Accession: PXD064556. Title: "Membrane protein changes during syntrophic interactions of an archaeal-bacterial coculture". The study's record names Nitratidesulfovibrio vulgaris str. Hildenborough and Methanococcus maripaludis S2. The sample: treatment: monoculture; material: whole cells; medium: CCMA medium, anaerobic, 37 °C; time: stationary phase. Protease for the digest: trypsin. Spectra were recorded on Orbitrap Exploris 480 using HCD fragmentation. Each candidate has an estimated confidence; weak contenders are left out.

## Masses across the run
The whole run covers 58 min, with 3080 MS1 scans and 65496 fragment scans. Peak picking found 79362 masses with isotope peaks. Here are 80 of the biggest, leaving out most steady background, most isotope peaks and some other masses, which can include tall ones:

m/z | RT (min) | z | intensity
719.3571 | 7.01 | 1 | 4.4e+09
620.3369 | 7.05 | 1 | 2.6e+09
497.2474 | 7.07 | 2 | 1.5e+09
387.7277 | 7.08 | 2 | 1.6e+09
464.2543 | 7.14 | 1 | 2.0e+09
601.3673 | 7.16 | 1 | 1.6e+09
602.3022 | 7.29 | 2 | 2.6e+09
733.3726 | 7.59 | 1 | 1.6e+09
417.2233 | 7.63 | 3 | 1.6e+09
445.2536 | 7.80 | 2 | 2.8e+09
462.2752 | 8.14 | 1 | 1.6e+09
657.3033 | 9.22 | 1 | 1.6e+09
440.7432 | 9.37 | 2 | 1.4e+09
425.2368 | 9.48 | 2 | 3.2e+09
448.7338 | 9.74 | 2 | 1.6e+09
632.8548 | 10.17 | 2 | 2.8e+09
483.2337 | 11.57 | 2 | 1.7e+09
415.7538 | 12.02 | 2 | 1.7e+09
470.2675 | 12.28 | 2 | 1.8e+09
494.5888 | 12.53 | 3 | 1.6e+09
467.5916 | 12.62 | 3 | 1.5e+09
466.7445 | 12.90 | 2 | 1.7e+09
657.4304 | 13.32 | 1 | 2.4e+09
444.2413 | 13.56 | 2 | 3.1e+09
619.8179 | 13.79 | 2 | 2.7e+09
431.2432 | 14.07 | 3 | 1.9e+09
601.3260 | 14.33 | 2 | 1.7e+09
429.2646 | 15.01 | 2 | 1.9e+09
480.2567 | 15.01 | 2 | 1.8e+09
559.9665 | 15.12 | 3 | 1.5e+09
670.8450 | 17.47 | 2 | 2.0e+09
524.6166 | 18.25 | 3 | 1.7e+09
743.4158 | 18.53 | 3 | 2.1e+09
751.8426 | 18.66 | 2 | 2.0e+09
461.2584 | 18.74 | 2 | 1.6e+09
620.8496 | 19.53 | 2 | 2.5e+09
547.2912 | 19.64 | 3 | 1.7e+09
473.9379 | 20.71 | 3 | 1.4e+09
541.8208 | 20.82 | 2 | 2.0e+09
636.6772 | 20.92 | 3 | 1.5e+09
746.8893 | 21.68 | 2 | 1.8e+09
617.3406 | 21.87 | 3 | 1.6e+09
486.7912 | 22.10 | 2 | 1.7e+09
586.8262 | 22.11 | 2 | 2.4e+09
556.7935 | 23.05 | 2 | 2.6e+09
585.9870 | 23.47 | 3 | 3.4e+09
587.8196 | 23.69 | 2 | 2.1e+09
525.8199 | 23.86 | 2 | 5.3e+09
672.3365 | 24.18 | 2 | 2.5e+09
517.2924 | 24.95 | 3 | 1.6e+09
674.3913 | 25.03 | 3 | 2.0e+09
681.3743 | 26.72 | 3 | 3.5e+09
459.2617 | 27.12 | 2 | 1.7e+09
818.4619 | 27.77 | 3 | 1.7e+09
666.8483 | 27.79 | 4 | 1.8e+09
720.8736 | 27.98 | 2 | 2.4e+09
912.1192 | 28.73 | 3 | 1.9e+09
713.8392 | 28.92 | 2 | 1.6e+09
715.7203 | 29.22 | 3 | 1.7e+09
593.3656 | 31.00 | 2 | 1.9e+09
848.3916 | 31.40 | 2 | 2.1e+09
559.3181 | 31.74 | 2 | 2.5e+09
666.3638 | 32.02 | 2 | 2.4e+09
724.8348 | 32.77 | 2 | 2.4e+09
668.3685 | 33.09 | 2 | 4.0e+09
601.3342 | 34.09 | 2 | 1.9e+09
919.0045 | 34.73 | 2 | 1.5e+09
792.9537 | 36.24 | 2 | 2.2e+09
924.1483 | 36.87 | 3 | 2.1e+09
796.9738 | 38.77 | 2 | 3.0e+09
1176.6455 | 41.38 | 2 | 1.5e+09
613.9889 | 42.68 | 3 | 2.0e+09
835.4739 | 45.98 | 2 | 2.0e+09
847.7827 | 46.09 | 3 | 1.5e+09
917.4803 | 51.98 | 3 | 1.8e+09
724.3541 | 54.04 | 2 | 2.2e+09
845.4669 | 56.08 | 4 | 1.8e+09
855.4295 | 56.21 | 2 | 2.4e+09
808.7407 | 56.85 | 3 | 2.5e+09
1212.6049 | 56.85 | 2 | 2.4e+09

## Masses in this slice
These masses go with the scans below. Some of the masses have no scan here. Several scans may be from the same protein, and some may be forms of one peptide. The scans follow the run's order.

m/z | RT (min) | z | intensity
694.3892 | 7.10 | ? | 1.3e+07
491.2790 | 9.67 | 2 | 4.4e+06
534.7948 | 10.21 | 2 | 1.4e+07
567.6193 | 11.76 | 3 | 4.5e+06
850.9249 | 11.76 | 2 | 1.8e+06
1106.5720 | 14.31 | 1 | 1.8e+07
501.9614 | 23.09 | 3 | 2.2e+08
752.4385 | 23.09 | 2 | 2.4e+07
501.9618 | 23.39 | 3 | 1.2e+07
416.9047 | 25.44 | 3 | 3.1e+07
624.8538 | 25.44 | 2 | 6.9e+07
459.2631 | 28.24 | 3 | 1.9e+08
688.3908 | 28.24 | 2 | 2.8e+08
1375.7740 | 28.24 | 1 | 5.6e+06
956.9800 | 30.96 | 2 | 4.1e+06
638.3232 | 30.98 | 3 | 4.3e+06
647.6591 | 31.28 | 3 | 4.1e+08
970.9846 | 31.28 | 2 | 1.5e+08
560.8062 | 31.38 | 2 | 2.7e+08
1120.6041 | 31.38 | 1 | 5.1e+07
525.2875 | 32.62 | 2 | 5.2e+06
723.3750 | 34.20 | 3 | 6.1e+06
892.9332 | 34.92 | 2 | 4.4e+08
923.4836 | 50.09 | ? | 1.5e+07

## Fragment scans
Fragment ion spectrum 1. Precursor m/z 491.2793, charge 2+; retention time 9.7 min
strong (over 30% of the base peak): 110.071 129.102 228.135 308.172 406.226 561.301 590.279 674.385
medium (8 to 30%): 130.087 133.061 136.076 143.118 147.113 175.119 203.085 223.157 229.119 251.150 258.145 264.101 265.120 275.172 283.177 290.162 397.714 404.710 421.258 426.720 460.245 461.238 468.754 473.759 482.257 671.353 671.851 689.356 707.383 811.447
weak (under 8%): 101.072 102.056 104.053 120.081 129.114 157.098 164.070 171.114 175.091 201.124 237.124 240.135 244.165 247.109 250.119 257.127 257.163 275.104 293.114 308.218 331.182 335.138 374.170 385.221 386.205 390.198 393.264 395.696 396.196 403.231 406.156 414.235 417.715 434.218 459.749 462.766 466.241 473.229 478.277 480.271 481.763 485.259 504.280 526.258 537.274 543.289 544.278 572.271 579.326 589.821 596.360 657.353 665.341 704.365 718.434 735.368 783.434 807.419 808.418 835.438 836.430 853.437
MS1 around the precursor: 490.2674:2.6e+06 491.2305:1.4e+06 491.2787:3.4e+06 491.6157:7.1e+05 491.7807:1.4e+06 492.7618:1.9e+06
Peptide: GIHIGTQQK, probability 99%
Annotation: 147.113 -> y1+, 275.172 -> y2+, 403.231 -> y3+, 504.280 -> y4+, 561.301 -> y5+, 674.385 -> y6+, 811.447 -> y7+, 406.226 -> y7++, 462.766 -> y8++, 171.114 -> b2+, 308.172 -> b3+, 421.258 -> b4+, 478.277 -> b5+, 579.326 -> b6+, 290.162 -> b6++, 707.383 -> b7+, 835.438 -> b8+, 129.102 -> y1-H2O+, 130.087 -> y1-NH3+, 257.163 -> y2-H2O+, 258.145 -> y2-NH3+, 385.221 -> y3-H2O+, 386.205 -> y3-NH3+, 543.289 -> y5-H2O+, 544.278 -> y5-NH3+, 657.353 -> y6-NH3+, 397.714 -> y7-NH3++, 143.118 -> a2+, 393.264 -> a4+, 223.157 -> int. IH-CO, 251.150 -> int. IH, 257.127 -> int. QQ, 101.072 -> imm. Q, 110.071 -> imm. H

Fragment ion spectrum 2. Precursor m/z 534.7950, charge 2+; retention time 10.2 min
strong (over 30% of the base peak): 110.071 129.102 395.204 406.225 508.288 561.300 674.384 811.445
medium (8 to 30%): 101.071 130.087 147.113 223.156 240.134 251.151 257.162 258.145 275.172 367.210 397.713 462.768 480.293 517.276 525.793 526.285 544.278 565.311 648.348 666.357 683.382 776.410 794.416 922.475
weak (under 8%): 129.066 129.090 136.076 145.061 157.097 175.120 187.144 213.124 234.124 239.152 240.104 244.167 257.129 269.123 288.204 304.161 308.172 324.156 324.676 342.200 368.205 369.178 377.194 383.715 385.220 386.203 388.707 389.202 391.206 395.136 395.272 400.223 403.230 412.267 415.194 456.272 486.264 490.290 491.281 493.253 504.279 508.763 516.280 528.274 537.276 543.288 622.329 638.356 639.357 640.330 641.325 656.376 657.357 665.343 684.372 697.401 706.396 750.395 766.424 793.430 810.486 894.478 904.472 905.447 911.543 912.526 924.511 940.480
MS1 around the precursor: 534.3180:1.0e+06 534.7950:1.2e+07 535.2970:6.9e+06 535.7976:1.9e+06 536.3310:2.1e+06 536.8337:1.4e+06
Against scan 1, the neutral mass is about 87.03 Da heavier. Shared peaks include scan 1's y2+, y3+, y4+, y5+, y6+, y7+, y7++ and y8++. Moved by the same mass: scan 1's b2+ to 258.145 (b3+ here), b3+ to 395.204 (b4+ here), b4+ to 508.288 (b5+ here), b5+ to 565.311 (b6+ here), b6+ to 666.357 (b7+ here).
Peptide: SGIHIGTQQK, probability 99%
Annotation: 147.113 -> y1+, 275.172 -> y2+, 403.230 -> y3+, 504.279 -> y4+, 561.300 -> y5+, 674.384 -> y6+, 811.445 -> y7+, 406.225 -> y7++, 462.768 -> y8++, 491.281 -> y9++, 145.061 -> b2+, 258.145 -> b3+, 395.204 -> b4+, 508.288 -> b5+, 565.311 -> b6+, 666.357 -> b7+, 794.416 -> b8+, 397.713 -> b8++, 922.475 -> b9+, 129.102 -> y1-H2O+, 130.087 -> y1-NH3+, 257.162 -> y2-H2O+, 385.220 -> y3-H2O+, 386.203 -> y3-NH3+, 486.264 -> y4-H2O+, 543.288 -> y5-H2O+, 544.278 -> y5-NH3+, 656.376 -> y6-H2O+, 657.357 -> y6-NH3+, 793.430 -> y7-H2O+, 240.134 -> b3-H2O+, 377.194 -> b4-H2O+, 648.348 -> b7-H2O+, 324.676 -> b7-H2O++, 776.410 -> b8-H2O+, 388.707 -> b8-H2O++, 389.202 -> b8-NH3++, 904.472 -> b9-H2O+, 905.447 -> b9-NH3+, 367.210 -> a4+, 480.293 -> a5+, 766.424 -> a8+, 894.478 -> a9+, 525.793 -> prec-H2O++, 526.285 -> prec-NH3++, 223.156 -> int. IH-CO, 251.151 -> int. IH, 308.172 -> int. GIH, 400.223 -> int. IGTQ, 415.194 -> int. GTQQ, 101.071 -> imm. Q, 110.071 -> imm. H

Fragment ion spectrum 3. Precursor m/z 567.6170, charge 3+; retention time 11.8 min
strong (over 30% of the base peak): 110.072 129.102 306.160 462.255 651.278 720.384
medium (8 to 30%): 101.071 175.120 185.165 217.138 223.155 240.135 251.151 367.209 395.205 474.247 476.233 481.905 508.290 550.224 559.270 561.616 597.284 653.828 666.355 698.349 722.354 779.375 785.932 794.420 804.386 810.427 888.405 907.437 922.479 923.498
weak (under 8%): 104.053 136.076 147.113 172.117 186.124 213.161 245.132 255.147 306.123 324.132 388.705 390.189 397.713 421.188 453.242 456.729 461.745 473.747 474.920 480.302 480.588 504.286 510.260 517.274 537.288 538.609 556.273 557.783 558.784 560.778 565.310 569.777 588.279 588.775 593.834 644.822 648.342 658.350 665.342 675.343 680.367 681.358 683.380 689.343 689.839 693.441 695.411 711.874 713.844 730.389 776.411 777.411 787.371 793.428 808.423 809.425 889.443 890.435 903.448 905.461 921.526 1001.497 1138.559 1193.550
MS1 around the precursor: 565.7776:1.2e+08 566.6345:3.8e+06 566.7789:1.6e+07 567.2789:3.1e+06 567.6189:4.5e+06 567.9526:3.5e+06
Against scan 2, the neutral mass is about 632.25 Da heavier. Shared peaks include that scan's b4+, b5+, b6+, b7+, b8+, b8++ and b9+. Moved by the same mass, divided by the ion's charge: scan 2's y1+ to 779.375 (y6+ here), y2+ to 907.437 (y7+ here), y5+ to 1193.550 (y10+ here), y7++ to 722.354 (y12++ here).
Peptide: SGIHIGTQQKTEDMR, probability 99%
Annotation: 175.120 -> y1+, 306.160 -> y2+, 421.188 -> y3+, 550.224 -> y4+, 651.278 -> y5+, 779.375 -> y6+, 390.189 -> y6++, 907.437 -> y7+, 1193.550 -> y10+, 597.284 -> y10++, 653.828 -> y11++, 722.354 -> y12++, 481.905 -> y12+++, 538.609 -> y14+++, 395.205 -> b4+, 508.290 -> b5+, 565.310 -> b6+, 666.355 -> b7+, 794.420 -> b8+, 397.713 -> b8++, 922.479 -> b9+, 461.745 -> b9++, 698.349 -> b13++, 588.279 -> y10-H2O++, 588.775 -> y10-NH3++, 644.822 -> y11-H2O++, 713.844 -> y12-NH3++, 240.135 -> b3-H2O+, 648.342 -> b7-H2O+, 776.411 -> b8-H2O+, 388.705 -> b8-H2O++, 905.461 -> b9-NH3+, 517.274 -> b10-NH3++, 689.343 -> b13-H2O++, 689.839 -> b13-NH3++, 367.209 -> a4+, 561.616 -> prec-H2O+++, 223.155 -> int. IH-CO, 251.151 -> int. IH, 101.071 -> imm. Q, 104.053 -> imm. M, 110.072 -> imm. H

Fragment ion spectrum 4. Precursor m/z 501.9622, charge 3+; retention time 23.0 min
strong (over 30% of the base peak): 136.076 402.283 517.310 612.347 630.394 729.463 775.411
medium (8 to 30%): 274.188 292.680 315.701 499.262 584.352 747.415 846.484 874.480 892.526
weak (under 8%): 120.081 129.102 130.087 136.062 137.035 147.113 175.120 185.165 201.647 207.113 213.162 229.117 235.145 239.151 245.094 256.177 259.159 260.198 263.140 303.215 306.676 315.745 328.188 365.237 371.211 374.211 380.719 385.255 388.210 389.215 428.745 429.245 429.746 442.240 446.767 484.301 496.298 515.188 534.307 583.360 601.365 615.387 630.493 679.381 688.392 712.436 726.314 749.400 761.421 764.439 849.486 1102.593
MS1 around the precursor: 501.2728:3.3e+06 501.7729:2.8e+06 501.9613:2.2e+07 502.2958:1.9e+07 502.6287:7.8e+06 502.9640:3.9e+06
Peptide: VRADGLYVLDVRK, probability 99%
Annotation: 147.113 -> y1+, 303.215 -> y2+, 402.283 -> y3+, 201.647 -> y3++, 517.310 -> y4+, 259.159 -> y4++, 630.394 -> y5+, 315.701 -> y5++, 729.463 -> y6+, 365.237 -> y6++, 892.526 -> y7+, 446.767 -> y7++, 256.177 -> b2+, 442.240 -> b4+, 499.262 -> b5+, 612.347 -> b6+, 306.676 -> b6++, 775.411 -> b7+, 388.210 -> b7++, 874.480 -> b8+, 1102.593 -> b10+, 679.381 -> b12++, 129.102 -> y1-H2O+, 130.087 -> y1-NH3+, 385.255 -> y3-NH3+, 712.436 -> y6-NH3+, 239.151 -> b2-NH3+, 584.352 -> a6+, 747.415 -> a7+, 846.484 -> a8+, 185.165 -> int. VL-CO, 213.162 -> int. VL, 229.117 -> int. LD, 235.145 -> int. YV-CO, 263.140 -> int. YV, 328.188 -> int. VLD, 136.076 -> imm. Y

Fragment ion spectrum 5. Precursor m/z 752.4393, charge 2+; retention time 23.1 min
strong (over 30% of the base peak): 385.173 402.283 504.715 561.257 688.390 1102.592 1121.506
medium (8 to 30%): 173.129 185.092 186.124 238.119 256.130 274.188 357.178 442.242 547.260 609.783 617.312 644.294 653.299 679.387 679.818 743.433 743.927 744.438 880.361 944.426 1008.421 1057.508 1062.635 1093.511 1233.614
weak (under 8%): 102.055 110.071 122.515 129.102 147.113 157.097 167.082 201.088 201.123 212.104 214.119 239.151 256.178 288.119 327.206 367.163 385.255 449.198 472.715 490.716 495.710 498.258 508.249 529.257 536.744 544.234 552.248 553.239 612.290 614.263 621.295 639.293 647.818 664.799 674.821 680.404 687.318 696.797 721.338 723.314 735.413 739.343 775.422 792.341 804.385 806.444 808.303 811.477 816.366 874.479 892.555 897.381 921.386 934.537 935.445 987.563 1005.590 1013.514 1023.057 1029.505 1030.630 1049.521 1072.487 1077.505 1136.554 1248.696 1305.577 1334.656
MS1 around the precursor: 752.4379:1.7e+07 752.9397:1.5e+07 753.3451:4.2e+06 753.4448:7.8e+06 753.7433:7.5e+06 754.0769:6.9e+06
The same neutral mass as scan 4, in a different charge state and at about the same time. Recurring here: that scan's b2+, b4+, b8+, b10+, b12++, y1+ and y3+.
Peptide: VRADGLYVLDVRK, probability 99%
Annotation: 147.113 -> y1+, 402.283 -> y3+, 1062.635 -> y9+, 1248.696 -> y11+, 256.178 -> b2+, 442.242 -> b4+, 874.479 -> b8+, 987.563 -> b9+, 1102.592 -> b10+, 679.387 -> b12++, 129.102 -> y1-H2O+, 385.255 -> y3-NH3+, 239.151 -> b2-NH3+, 743.433 -> prec-H2O++, 743.927 -> prec-NH3++, 357.178 -> int. ADGL

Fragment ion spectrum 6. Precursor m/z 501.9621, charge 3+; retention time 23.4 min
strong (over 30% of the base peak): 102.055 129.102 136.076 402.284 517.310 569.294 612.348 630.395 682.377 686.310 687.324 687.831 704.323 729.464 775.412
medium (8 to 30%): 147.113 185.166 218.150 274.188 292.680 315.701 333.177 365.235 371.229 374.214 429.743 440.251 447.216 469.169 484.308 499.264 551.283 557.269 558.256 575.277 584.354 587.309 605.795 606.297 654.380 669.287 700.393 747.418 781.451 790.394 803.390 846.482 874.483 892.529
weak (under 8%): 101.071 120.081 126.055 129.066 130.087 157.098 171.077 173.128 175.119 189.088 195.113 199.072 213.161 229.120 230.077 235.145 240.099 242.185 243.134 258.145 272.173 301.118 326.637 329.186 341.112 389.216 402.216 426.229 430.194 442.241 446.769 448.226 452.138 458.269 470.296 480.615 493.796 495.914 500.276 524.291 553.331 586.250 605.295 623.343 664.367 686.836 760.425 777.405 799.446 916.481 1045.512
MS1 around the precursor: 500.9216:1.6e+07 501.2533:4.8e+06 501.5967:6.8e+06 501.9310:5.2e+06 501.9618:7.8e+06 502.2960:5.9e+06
The same precursor as scan 4 and at about the same time. The peaks in common include scan 4's y3+, y4+, y5+, y5++, y6+, y6++, y7+ and y7++.
Peptide: VRADGLYVLDVRK, probability 99%
Annotation: 147.113 -> y1+, 402.284 -> y3+, 517.310 -> y4+, 630.395 -> y5+, 315.701 -> y5++, 729.464 -> y6+, 365.235 -> y6++, 892.529 -> y7+, 446.769 -> y7++, 442.241 -> b4+, 499.264 -> b5+, 612.348 -> b6+, 775.412 -> b7+, 874.483 -> b8+, 129.102 -> y1-H2O+, 130.087 -> y1-NH3+, 584.354 -> a6+, 747.418 -> a7+, 846.482 -> a8+, 136.076 -> imm. Y
Likely interfering peptide: ESLKELVEQNDAK/3 at m/z 501.60, with 218.150 -> y2+, 333.177 -> y3+, 575.277 -> y5+, 587.309 -> b5+, 700.393 -> b6+, 704.323 -> y6+, 803.390 -> y7+, 916.481 -> y8+, 1045.512 -> y9+

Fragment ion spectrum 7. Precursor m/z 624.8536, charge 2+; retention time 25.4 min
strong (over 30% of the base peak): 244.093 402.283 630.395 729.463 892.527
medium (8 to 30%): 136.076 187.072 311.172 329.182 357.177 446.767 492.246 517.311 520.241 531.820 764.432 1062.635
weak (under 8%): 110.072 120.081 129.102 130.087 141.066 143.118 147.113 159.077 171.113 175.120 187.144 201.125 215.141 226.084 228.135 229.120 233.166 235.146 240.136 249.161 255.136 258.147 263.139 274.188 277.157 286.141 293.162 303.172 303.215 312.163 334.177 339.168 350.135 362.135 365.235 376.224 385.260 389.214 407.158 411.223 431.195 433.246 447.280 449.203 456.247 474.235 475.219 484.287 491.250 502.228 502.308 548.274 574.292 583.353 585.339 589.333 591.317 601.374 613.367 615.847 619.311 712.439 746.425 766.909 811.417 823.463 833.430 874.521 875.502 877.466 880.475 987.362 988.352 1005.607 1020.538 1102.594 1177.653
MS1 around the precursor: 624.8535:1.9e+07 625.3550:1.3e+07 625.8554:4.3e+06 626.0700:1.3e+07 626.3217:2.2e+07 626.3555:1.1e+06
Against scan 5, the neutral mass is about 255.17 Da lighter. Recurring here: scan 5's y1+, y3+ and y9+. Moved by the same mass: scan 5's b4+ to 187.072 (b2+ here), b8+ to 619.311 (b6+ here).
Peptide: ADGLYVLDVRK, probability 99%
Annotation: 147.113 -> y1+, 303.215 -> y2+, 402.283 -> y3+, 517.311 -> y4+, 630.395 -> y5+, 729.463 -> y6+, 365.235 -> y6++, 892.527 -> y7+, 446.767 -> y7++, 1005.607 -> y8+, 1062.635 -> y9+, 531.820 -> y9++, 1177.653 -> y10+, 589.333 -> y10++, 187.072 -> b2+, 244.093 -> b3+, 357.177 -> b4+, 520.241 -> b5+, 619.311 -> b6+, 1102.594 -> b10+, 129.102 -> y1-H2O+, 130.087 -> y1-NH3+, 385.260 -> y3-NH3+, 613.367 -> y5-NH3+, 712.439 -> y6-NH3+, 874.521 -> y7-H2O+, 875.502 -> y7-NH3+, 226.084 -> b3-H2O+, 339.168 -> b4-H2O+, 502.228 -> b5-H2O+, 159.077 -> a2+, 329.182 -> a4+, 492.246 -> a5+, 591.317 -> a6+, 615.847 -> prec-H2O++, 143.118 -> int. GL-CO, 171.113 -> int. GL, 201.125 -> int. LD-CO, 229.120 -> int. LD, 235.146 -> int. YV-CO, 249.161 -> int. LY-CO, 263.139 -> int. YV, 277.157 -> int. LY, 286.141 -> int. DGL, 334.177 -> int. GLY, 376.224 -> int. LYV, 433.246 -> int. GLYV, 449.203 -> int. DGLY, 484.287 -> int. LDVR, 491.250 -> int. YVLD, 136.076 -> imm. Y

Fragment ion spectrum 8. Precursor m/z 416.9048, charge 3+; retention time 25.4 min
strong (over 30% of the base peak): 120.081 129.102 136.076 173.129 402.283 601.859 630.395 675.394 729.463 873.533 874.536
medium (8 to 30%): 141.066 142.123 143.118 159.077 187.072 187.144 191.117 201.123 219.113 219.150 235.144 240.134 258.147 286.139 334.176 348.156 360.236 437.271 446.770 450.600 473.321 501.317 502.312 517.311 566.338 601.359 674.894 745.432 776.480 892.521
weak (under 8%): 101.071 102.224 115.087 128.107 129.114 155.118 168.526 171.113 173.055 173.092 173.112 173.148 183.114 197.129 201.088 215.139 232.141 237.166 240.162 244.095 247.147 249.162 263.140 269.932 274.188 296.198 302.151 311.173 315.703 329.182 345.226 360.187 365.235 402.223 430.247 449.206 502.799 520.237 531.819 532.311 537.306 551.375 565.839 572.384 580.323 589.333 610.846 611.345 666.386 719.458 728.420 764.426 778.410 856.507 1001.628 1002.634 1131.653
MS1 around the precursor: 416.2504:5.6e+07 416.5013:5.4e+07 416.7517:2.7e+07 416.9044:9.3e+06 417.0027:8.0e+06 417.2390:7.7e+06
The same neutral mass as scan 7, in a different charge state and at about the same time. The peaks in common include that scan's y4+, y5+, y6+, y6++, y7+, y7++, y9++ and y10++.
Peptide: ADGLYVLDVRK, probability 99%
Annotation: 402.283 -> y3+, 517.311 -> y4+, 630.395 -> y5+, 315.703 -> y5++, 729.463 -> y6+, 365.235 -> y6++, 892.521 -> y7+, 446.770 -> y7++, 531.819 -> y9++, 589.333 -> y10++, 187.072 -> b2+, 244.095 -> b3+, 520.237 -> b5+, 129.102 -> y1-H2O+, 580.323 -> y10-H2O++, 159.077 -> a2+, 286.139 -> int. DGL, 334.176 -> int. GLY, 449.206 -> int. DGLY, 129.114 -> imm. R, 136.076 -> imm. Y
Likely interfering peptide: ITVFAEKPGFVIGRK/4 at m/z 416.25, with 215.139 -> b2+, 360.236 -> y3+, 473.321 -> y4+, 532.311 -> b5+, 719.458 -> y6+, 776.480 -> y7+, 873.533 -> y8+, 1001.628 -> y9+

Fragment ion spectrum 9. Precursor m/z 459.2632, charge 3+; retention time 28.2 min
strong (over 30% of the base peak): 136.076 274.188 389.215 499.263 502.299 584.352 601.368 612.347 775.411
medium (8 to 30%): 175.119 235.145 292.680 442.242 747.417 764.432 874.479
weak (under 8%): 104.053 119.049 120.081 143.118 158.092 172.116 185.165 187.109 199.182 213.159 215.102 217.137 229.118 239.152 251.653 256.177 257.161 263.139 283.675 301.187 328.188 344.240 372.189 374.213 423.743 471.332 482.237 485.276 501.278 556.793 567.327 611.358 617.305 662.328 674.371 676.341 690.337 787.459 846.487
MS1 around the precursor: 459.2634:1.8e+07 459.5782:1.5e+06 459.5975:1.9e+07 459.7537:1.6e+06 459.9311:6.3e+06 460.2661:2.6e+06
Against scan 5, this peptide measures about 128.10 Da lighter. Recurring here: scan 5's b2+, b4+ and b8+. Shifted by that mass: that scan's y3+ to 274.188 (y2+ here).
Peptide: VRADGLYVLDVR, probability 99%
Annotation: 175.119 -> y1+, 274.188 -> y2+, 389.215 -> y3+, 502.299 -> y4+, 251.653 -> y4++, 601.368 -> y5+, 301.187 -> y5++, 764.432 -> y6+, 256.177 -> b2+, 442.242 -> b4+, 499.263 -> b5+, 612.347 -> b6+, 775.411 -> b7+, 874.479 -> b8+, 158.092 -> y1-NH3+, 257.161 -> y2-NH3+, 372.189 -> y3-NH3+, 485.276 -> y4-NH3+, 239.152 -> b2-NH3+, 120.081 -> b2-NH3++, 482.237 -> b5-NH3+, 584.352 -> a6+, 747.417 -> a7+, 846.487 -> a8+, 185.165 -> int. VL-CO, 187.109 -> int. DV-CO, 213.159 -> int. VL, 215.102 -> int. DV, 229.118 -> int. LD, 235.145 -> int. YV-CO, 263.139 -> int. YV, 328.188 -> int. VLD, 136.076 -> imm. Y

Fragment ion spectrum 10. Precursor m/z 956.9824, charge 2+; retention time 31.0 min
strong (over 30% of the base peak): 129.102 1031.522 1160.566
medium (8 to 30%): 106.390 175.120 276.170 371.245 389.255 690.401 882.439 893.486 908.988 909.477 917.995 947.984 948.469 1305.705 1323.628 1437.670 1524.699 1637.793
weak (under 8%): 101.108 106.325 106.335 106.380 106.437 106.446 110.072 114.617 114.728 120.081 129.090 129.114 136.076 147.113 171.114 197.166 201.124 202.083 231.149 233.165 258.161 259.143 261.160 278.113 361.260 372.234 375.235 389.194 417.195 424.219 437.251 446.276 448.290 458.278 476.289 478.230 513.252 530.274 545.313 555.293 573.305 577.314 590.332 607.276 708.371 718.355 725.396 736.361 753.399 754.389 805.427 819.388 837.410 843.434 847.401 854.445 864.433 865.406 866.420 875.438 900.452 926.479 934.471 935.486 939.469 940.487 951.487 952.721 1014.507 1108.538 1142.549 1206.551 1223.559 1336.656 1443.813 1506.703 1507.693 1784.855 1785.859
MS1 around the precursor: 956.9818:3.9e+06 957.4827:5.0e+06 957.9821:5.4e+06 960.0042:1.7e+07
Peptide: KFLSNYEPEDIMAVTR, probability 99%
Annotation: 175.120 -> y1+, 375.235 -> y3+, 446.276 -> y4+, 577.314 -> y5+, 690.401 -> y6+, 805.427 -> y7+, 934.471 -> y8+, 1031.522 -> y9+, 1160.566 -> y10+, 1323.628 -> y11+, 1437.670 -> y12+, 1524.699 -> y13+, 1784.855 -> y15+, 276.170 -> b2+, 389.255 -> b3+, 476.289 -> b4+, 590.332 -> b5+, 753.399 -> b6+, 882.439 -> b7+, 1108.538 -> b9+, 1223.559 -> b10+, 1336.656 -> b11+, 1637.793 -> b14+, 1014.507 -> y9-NH3+, 1142.549 -> y10-H2O+, 1506.703 -> y13-H2O+, 1507.693 -> y13-NH3+, 258.161 -> b2-H2O+, 259.143 -> b2-NH3+, 371.245 -> b3-H2O+, 372.234 -> b3-NH3+, 458.278 -> b4-H2O+, 573.305 -> b5-NH3+, 736.361 -> b6-NH3+, 864.433 -> b7-H2O+, 865.406 -> b7-NH3+, 101.108 -> a1+, 361.260 -> a3+, 448.290 -> a4+, 725.396 -> a6+, 854.445 -> a7+, 947.984 -> prec-H2O++, 948.469 -> prec-NH3++, 171.114 -> int. AV, 201.124 -> int. LS, 202.083 -> int. SN, 233.165 -> int. FL-CO, 261.160 -> int. FL, 278.113 -> int. NY, 478.230 -> int. LSNY, 120.081 -> imm. F, 129.114 -> imm. R, 136.076 -> imm. Y, 1785.859 -> y15+ isotope

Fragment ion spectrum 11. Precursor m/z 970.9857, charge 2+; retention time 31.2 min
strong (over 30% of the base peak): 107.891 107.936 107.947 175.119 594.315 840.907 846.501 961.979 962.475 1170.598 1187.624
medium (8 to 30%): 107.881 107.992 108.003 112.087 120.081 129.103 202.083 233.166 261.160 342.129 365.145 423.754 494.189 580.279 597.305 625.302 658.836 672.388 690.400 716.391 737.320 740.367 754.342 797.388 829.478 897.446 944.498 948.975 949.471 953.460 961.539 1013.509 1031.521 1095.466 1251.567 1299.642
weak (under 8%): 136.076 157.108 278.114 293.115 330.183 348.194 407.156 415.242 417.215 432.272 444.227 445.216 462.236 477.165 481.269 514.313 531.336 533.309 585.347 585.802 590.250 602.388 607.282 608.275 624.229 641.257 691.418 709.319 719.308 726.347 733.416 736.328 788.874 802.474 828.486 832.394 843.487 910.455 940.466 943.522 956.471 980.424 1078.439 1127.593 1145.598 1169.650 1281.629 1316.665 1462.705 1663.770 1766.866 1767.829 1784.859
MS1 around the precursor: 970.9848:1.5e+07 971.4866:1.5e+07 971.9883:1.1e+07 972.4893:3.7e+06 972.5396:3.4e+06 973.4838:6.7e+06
Peptide: FLSNYEPEDIMAVTRR, probability 99%
Annotation: 175.119 -> y1+, 432.272 -> y3+, 531.336 -> y4+, 733.416 -> y6+, 846.501 -> y7+, 481.269 -> y8++, 1187.624 -> y10+, 594.315 -> y10++, 1316.665 -> y11+, 658.836 -> y11++, 740.367 -> y12++, 797.388 -> y13++, 840.907 -> y14++, 897.446 -> y15++, 261.160 -> b2+, 348.194 -> b3+, 462.236 -> b4+, 625.302 -> b5+, 754.342 -> b6+, 1095.466 -> b9+, 157.108 -> y1-H2O+, 415.242 -> y3-NH3+, 514.313 -> y4-NH3+, 585.347 -> y5-NH3+, 716.391 -> y6-NH3+, 828.486 -> y7-H2O+, 829.478 -> y7-NH3+, 943.522 -> y8-H2O+, 944.498 -> y8-NH3+, 1170.598 -> y10-NH3+, 585.802 -> y10-NH3++, 1299.642 -> y11-NH3+, 1462.705 -> y12-NH3+, 788.874 -> y13-NH3++, 1663.770 -> y14-NH3+, 832.394 -> y14-NH3++, 330.183 -> b3-H2O+, 444.227 -> b4-H2O+, 608.275 -> b5-NH3+, 736.328 -> b6-H2O+, 737.320 -> b6-NH3+, 1078.439 -> b9-NH3+, 233.166 -> a2+, 597.305 -> a5+, 726.347 -> a6+, 961.979 -> prec-H2O++, 962.475 -> prec-NH3++, 202.083 -> int. SN, 278.114 -> int. NY, 293.115 -> int. YE, 342.129 -> int. PED, 365.145 -> int. SNY, 407.156 -> int. NYE, 494.189 -> int. SNYE, 112.087 -> imm. R-NH3, 120.081 -> imm. F, 136.076 -> imm. Y

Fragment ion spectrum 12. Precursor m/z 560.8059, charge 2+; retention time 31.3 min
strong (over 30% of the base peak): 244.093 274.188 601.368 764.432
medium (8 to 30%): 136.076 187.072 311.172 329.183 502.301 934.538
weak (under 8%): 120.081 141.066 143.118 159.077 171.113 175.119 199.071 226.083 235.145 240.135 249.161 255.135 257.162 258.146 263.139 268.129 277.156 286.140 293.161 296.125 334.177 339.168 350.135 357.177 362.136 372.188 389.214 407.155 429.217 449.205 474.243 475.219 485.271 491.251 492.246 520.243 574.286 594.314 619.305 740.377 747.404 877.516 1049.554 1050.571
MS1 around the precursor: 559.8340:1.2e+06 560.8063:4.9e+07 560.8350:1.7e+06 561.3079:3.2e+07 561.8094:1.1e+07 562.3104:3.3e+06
Compared with scan 8, the neutral mass is about 128.10 Da lighter. The peaks in common include scan 8's b2+, b3+ and b5+. Shifted by that mass: scan 8's y3+ to 274.188 (y2+ here), y4+ to 389.214 (y3+ here), y5+ to 502.301 (y4+ here), y6+ to 601.368 (y5+ here), y7+ to 764.432 (y6+ here).
Peptide: ADGLYVLDVR, probability 99%
Annotation: 175.119 -> y1+, 274.188 -> y2+, 389.214 -> y3+, 502.301 -> y4+, 601.368 -> y5+, 764.432 -> y6+, 877.516 -> y7+, 934.538 -> y8+, 187.072 -> b2+, 244.093 -> b3+, 357.177 -> b4+, 520.243 -> b5+, 619.305 -> b6+, 257.162 -> y2-NH3+, 372.188 -> y3-NH3+, 485.271 -> y4-NH3+, 747.404 -> y6-NH3+, 226.083 -> b3-H2O+, 339.168 -> b4-H2O+, 159.077 -> a2+, 329.183 -> a4+, 492.246 -> a5+, 143.118 -> int. GL-CO, 171.113 -> int. GL, 235.145 -> int. YV-CO, 249.161 -> int. LY-CO, 263.139 -> int. YV, 277.156 -> int. LY, 286.140 -> int. DGL, 334.177 -> int. GLY, 449.205 -> int. DGLY, 491.251 -> int. YVLD, 136.076 -> imm. Y

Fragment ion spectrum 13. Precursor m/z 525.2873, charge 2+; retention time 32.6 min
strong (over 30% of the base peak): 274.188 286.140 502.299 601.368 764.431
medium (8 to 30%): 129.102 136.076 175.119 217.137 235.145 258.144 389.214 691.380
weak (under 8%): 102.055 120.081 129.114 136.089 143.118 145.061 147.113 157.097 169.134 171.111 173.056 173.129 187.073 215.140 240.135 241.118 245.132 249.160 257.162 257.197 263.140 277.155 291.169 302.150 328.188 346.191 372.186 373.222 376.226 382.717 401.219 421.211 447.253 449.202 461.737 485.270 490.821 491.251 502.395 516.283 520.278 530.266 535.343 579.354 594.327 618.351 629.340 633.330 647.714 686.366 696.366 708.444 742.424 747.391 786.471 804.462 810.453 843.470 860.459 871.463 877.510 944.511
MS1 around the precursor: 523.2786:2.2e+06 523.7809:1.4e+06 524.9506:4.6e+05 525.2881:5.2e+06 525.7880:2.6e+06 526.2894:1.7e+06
Compared with scan 12, the neutral mass is about 71.04 Da lighter. Shared peaks include scan 12's y1+, y2+, y3+, y4+, y5+, y6+ and y7+. Shifted by that mass: scan 12's b3+ to 173.056 (b2+ here), b4+ to 286.140 (b3+ here), b5+ to 449.202 (b4+ here).
Peptide: DGLYVLDVR, probability 99%
Annotation: 175.119 -> y1+, 274.188 -> y2+, 389.214 -> y3+, 502.299 -> y4+, 601.368 -> y5+, 764.431 -> y6+, 382.717 -> y6++, 877.510 -> y7+, 173.056 -> b2+, 286.140 -> b3+, 449.202 -> b4+, 257.162 -> y2-NH3+, 372.186 -> y3-NH3+, 485.270 -> y4-NH3+, 530.266 -> b5-H2O+, 145.061 -> a2+, 258.144 -> a3+, 421.211 -> a4+, 516.283 -> prec-H2O++, 143.118 -> int. GL-CO, 171.111 -> int. GL, 235.145 -> int. YV-CO, 249.160 -> int. LY-CO, 263.140 -> int. YV, 277.155 -> int. LY, 328.188 -> int. VLD, 376.226 -> int. LYV, 491.251 -> int. YVLD, 129.114 -> imm. R, 136.076 -> imm. Y

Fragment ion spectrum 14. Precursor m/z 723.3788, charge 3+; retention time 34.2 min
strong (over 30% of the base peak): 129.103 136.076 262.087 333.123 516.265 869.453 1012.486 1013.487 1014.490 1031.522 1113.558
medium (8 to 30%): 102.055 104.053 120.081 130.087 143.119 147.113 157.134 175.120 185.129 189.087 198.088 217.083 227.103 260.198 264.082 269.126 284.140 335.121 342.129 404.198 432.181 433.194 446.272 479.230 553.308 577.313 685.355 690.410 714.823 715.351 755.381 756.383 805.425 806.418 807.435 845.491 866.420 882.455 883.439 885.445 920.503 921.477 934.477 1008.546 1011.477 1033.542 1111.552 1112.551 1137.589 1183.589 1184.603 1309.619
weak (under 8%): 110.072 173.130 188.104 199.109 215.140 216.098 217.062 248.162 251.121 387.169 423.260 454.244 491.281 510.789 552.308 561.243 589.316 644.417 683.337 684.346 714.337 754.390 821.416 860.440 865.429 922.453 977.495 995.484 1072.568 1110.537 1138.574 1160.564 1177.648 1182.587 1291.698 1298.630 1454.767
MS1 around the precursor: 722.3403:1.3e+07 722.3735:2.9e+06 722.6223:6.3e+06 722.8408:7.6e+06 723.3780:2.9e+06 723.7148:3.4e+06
Compared with scan 10, this peptide measures about 255.16 Da heavier. Recurring here: scan 10's y1+, y4+, y5+, y7+, y8+, y9+ and y10+. Moved by the same mass: scan 10's b3+ to 644.417 (b6+ here), b5+ to 845.491 (b8+ here), b6+ to 1008.546 (b9+ here), b7+ to 1137.589 (b10+ here).
Peptide: LAAKFLSNYEPEDIMAVTR, probability 99%
Annotation: 175.120 -> y1+, 446.272 -> y4+, 577.313 -> y5+, 805.425 -> y7+, 934.477 -> y8+, 1031.522 -> y9+, 516.265 -> y9++, 1160.564 -> y10+, 185.129 -> b2+, 644.417 -> b6+, 845.491 -> b8+, 1008.546 -> b9+, 1137.589 -> b10+, 1014.490 -> y9-NH3+, 157.134 -> a2+, 342.129 -> int. PED, 102.055 -> imm. E, 104.053 -> imm. M, 120.081 -> imm. F, 136.076 -> imm. Y

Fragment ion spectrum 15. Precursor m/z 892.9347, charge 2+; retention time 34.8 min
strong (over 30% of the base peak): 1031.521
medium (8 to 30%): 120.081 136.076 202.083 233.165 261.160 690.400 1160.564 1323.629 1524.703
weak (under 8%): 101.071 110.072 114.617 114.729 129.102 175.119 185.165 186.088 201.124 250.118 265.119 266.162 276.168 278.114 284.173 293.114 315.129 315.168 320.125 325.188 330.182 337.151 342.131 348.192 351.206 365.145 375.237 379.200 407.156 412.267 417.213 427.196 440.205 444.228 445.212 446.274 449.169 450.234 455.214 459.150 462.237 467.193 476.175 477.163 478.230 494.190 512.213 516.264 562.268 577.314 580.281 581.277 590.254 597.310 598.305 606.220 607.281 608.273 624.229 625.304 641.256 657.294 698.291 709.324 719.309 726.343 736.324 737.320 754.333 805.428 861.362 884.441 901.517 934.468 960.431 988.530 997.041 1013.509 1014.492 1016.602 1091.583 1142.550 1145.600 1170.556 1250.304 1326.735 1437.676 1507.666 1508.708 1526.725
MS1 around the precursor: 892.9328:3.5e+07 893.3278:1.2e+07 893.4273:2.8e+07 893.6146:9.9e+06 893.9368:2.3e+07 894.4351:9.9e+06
Compared with scan 10, the neutral mass is about 128.10 Da lighter. Shared peaks include scan 10's y6+, y7+, y8+, y9+, y10+, y11+, y12+ and y13+. Moved by the same mass: scan 10's b3+ to 261.160 (b2+ here), b4+ to 348.192 (b3+ here), b5+ to 462.237 (b4+ here), b6+ to 625.304 (b5+ here).
Peptide: FLSNYEPEDIMAVTR, probability 99%
Annotation: 175.119 -> y1+, 276.168 -> y2+, 375.237 -> y3+, 446.274 -> y4+, 577.314 -> y5+, 690.400 -> y6+, 805.428 -> y7+, 934.468 -> y8+, 1031.521 -> y9+, 516.264 -> y9++, 1160.564 -> y10+, 1323.629 -> y11+, 1437.676 -> y12+, 1524.703 -> y13+, 261.160 -> b2+, 348.192 -> b3+, 462.237 -> b4+, 625.304 -> b5+, 1013.509 -> y9-H2O+, 1014.492 -> y9-NH3+, 1142.550 -> y10-H2O+, 1507.666 -> y13-NH3+, 330.182 -> b3-H2O+, 444.228 -> b4-H2O+, 445.212 -> b4-NH3+, 608.273 -> b5-NH3+, 737.320 -> b6-NH3+, 233.165 -> a2+, 201.124 -> int. LS, 202.083 -> int. SN, 250.118 -> int. NY-CO, 265.119 -> int. YE-CO, 278.114 -> int. NY, 293.114 -> int. YE, 315.168 -> int. LSN, 342.131 -> int. PED, 365.145 -> int. SNY, 407.156 -> int. NYE, 455.214 -> int. PEDI, 478.230 -> int. LSNY, 494.190 -> int. SNYE, 657.294 -> int. PEDIMA, 120.081 -> imm. F, 136.076 -> imm. Y

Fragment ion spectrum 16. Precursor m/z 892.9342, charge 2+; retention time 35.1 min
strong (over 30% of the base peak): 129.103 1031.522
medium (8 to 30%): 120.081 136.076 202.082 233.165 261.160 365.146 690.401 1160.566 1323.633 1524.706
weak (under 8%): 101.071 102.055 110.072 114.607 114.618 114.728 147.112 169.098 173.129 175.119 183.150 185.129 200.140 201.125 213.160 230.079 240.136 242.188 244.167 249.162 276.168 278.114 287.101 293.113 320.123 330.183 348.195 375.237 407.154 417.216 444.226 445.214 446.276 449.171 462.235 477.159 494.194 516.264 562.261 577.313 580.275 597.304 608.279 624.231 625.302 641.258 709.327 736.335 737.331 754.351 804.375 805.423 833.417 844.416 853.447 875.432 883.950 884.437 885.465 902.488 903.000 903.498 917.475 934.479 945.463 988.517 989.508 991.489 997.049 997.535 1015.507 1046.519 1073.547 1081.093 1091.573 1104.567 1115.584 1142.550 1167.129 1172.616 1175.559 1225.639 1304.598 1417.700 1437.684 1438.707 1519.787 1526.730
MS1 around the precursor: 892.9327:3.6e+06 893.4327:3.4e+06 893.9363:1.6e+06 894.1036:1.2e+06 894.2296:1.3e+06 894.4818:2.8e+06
The same precursor as scan 15 and at about the same time. Recurring here: scan 15's y7+, y8+, y9+, y9++, y10+, y11+, y12+ and y13+.
Peptide: FLSNYEPEDIMAVTR, probability 99%
Annotation: 175.119 -> y1+, 276.168 -> y2+, 375.237 -> y3+, 446.276 -> y4+, 577.313 -> y5+, 690.401 -> y6+, 805.423 -> y7+, 934.479 -> y8+, 1031.522 -> y9+, 516.264 -> y9++, 1160.566 -> y10+, 1323.633 -> y11+, 1437.684 -> y12+, 1524.706 -> y13+, 261.160 -> b2+, 348.195 -> b3+, 462.235 -> b4+, 625.302 -> b5+, 754.351 -> b6+, 1142.550 -> y10-H2O+, 330.183 -> b3-H2O+, 444.226 -> b4-H2O+, 445.214 -> b4-NH3+, 608.279 -> b5-NH3+, 736.335 -> b6-H2O+, 233.165 -> a2+, 597.304 -> a5+, 173.129 -> int. LS-CO, 201.125 -> int. LS, 202.082 -> int. SN, 278.114 -> int. NY, 293.113 -> int. YE, 365.146 -> int. SNY, 407.154 -> int. NYE, 494.194 -> int. SNYE, 102.055 -> imm. E, 120.081 -> imm. F, 136.076 -> imm. Y

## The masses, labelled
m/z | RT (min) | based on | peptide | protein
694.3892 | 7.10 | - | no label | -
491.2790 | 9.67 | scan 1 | GIHIGTQQK | rps2
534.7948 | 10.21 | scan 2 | SGIHIGTQQK | rps2
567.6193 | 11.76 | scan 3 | SGIHIGTQQKTEDMR | rps2
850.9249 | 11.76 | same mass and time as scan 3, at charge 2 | SGIHIGTQQKTEDMR | rps2
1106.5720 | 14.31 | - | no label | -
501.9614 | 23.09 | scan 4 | VRADGLYVLDVRK | rps2
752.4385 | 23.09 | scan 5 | VRADGLYVLDVRK | rps2
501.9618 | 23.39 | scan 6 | VRADGLYVLDVRK | rps2
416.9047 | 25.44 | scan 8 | ADGLYVLDVRK | rps2
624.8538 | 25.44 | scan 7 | ADGLYVLDVRK | rps2
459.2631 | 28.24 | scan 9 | VRADGLYVLDVR | rps2
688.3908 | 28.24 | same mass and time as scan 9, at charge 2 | VRADGLYVLDVR | rps2
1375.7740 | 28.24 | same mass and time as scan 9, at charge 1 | VRADGLYVLDVR | rps2
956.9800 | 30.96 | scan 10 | KFLSNYEPEDIMAVTR | rps2
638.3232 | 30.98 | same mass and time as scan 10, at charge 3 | KFLSNYEPEDIMAVTR | rps2
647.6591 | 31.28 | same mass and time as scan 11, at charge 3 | FLSNYEPEDIMAVTRR | rps2
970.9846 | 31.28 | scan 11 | FLSNYEPEDIMAVTRR | rps2
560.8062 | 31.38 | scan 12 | ADGLYVLDVR | rps2
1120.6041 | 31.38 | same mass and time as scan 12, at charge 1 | ADGLYVLDVR | rps2
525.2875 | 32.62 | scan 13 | DGLYVLDVR | rps2
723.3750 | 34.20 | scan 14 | LAAKFLSNYEPEDIMAVTR | rps2
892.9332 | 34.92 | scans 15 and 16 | FLSNYEPEDIMAVTR | rps2
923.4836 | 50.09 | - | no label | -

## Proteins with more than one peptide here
- Scans 1, 2, 3, 4, 5, 6, 7, 8, 9, 10, 11, 12, 13, 14, 15 and 16: 12 peptides of Small ribosomal subunit protein uS2 (rps2, Q6LZG2). These scans cover residues 16-30, 36-48 and 55-74 of its 220 residues.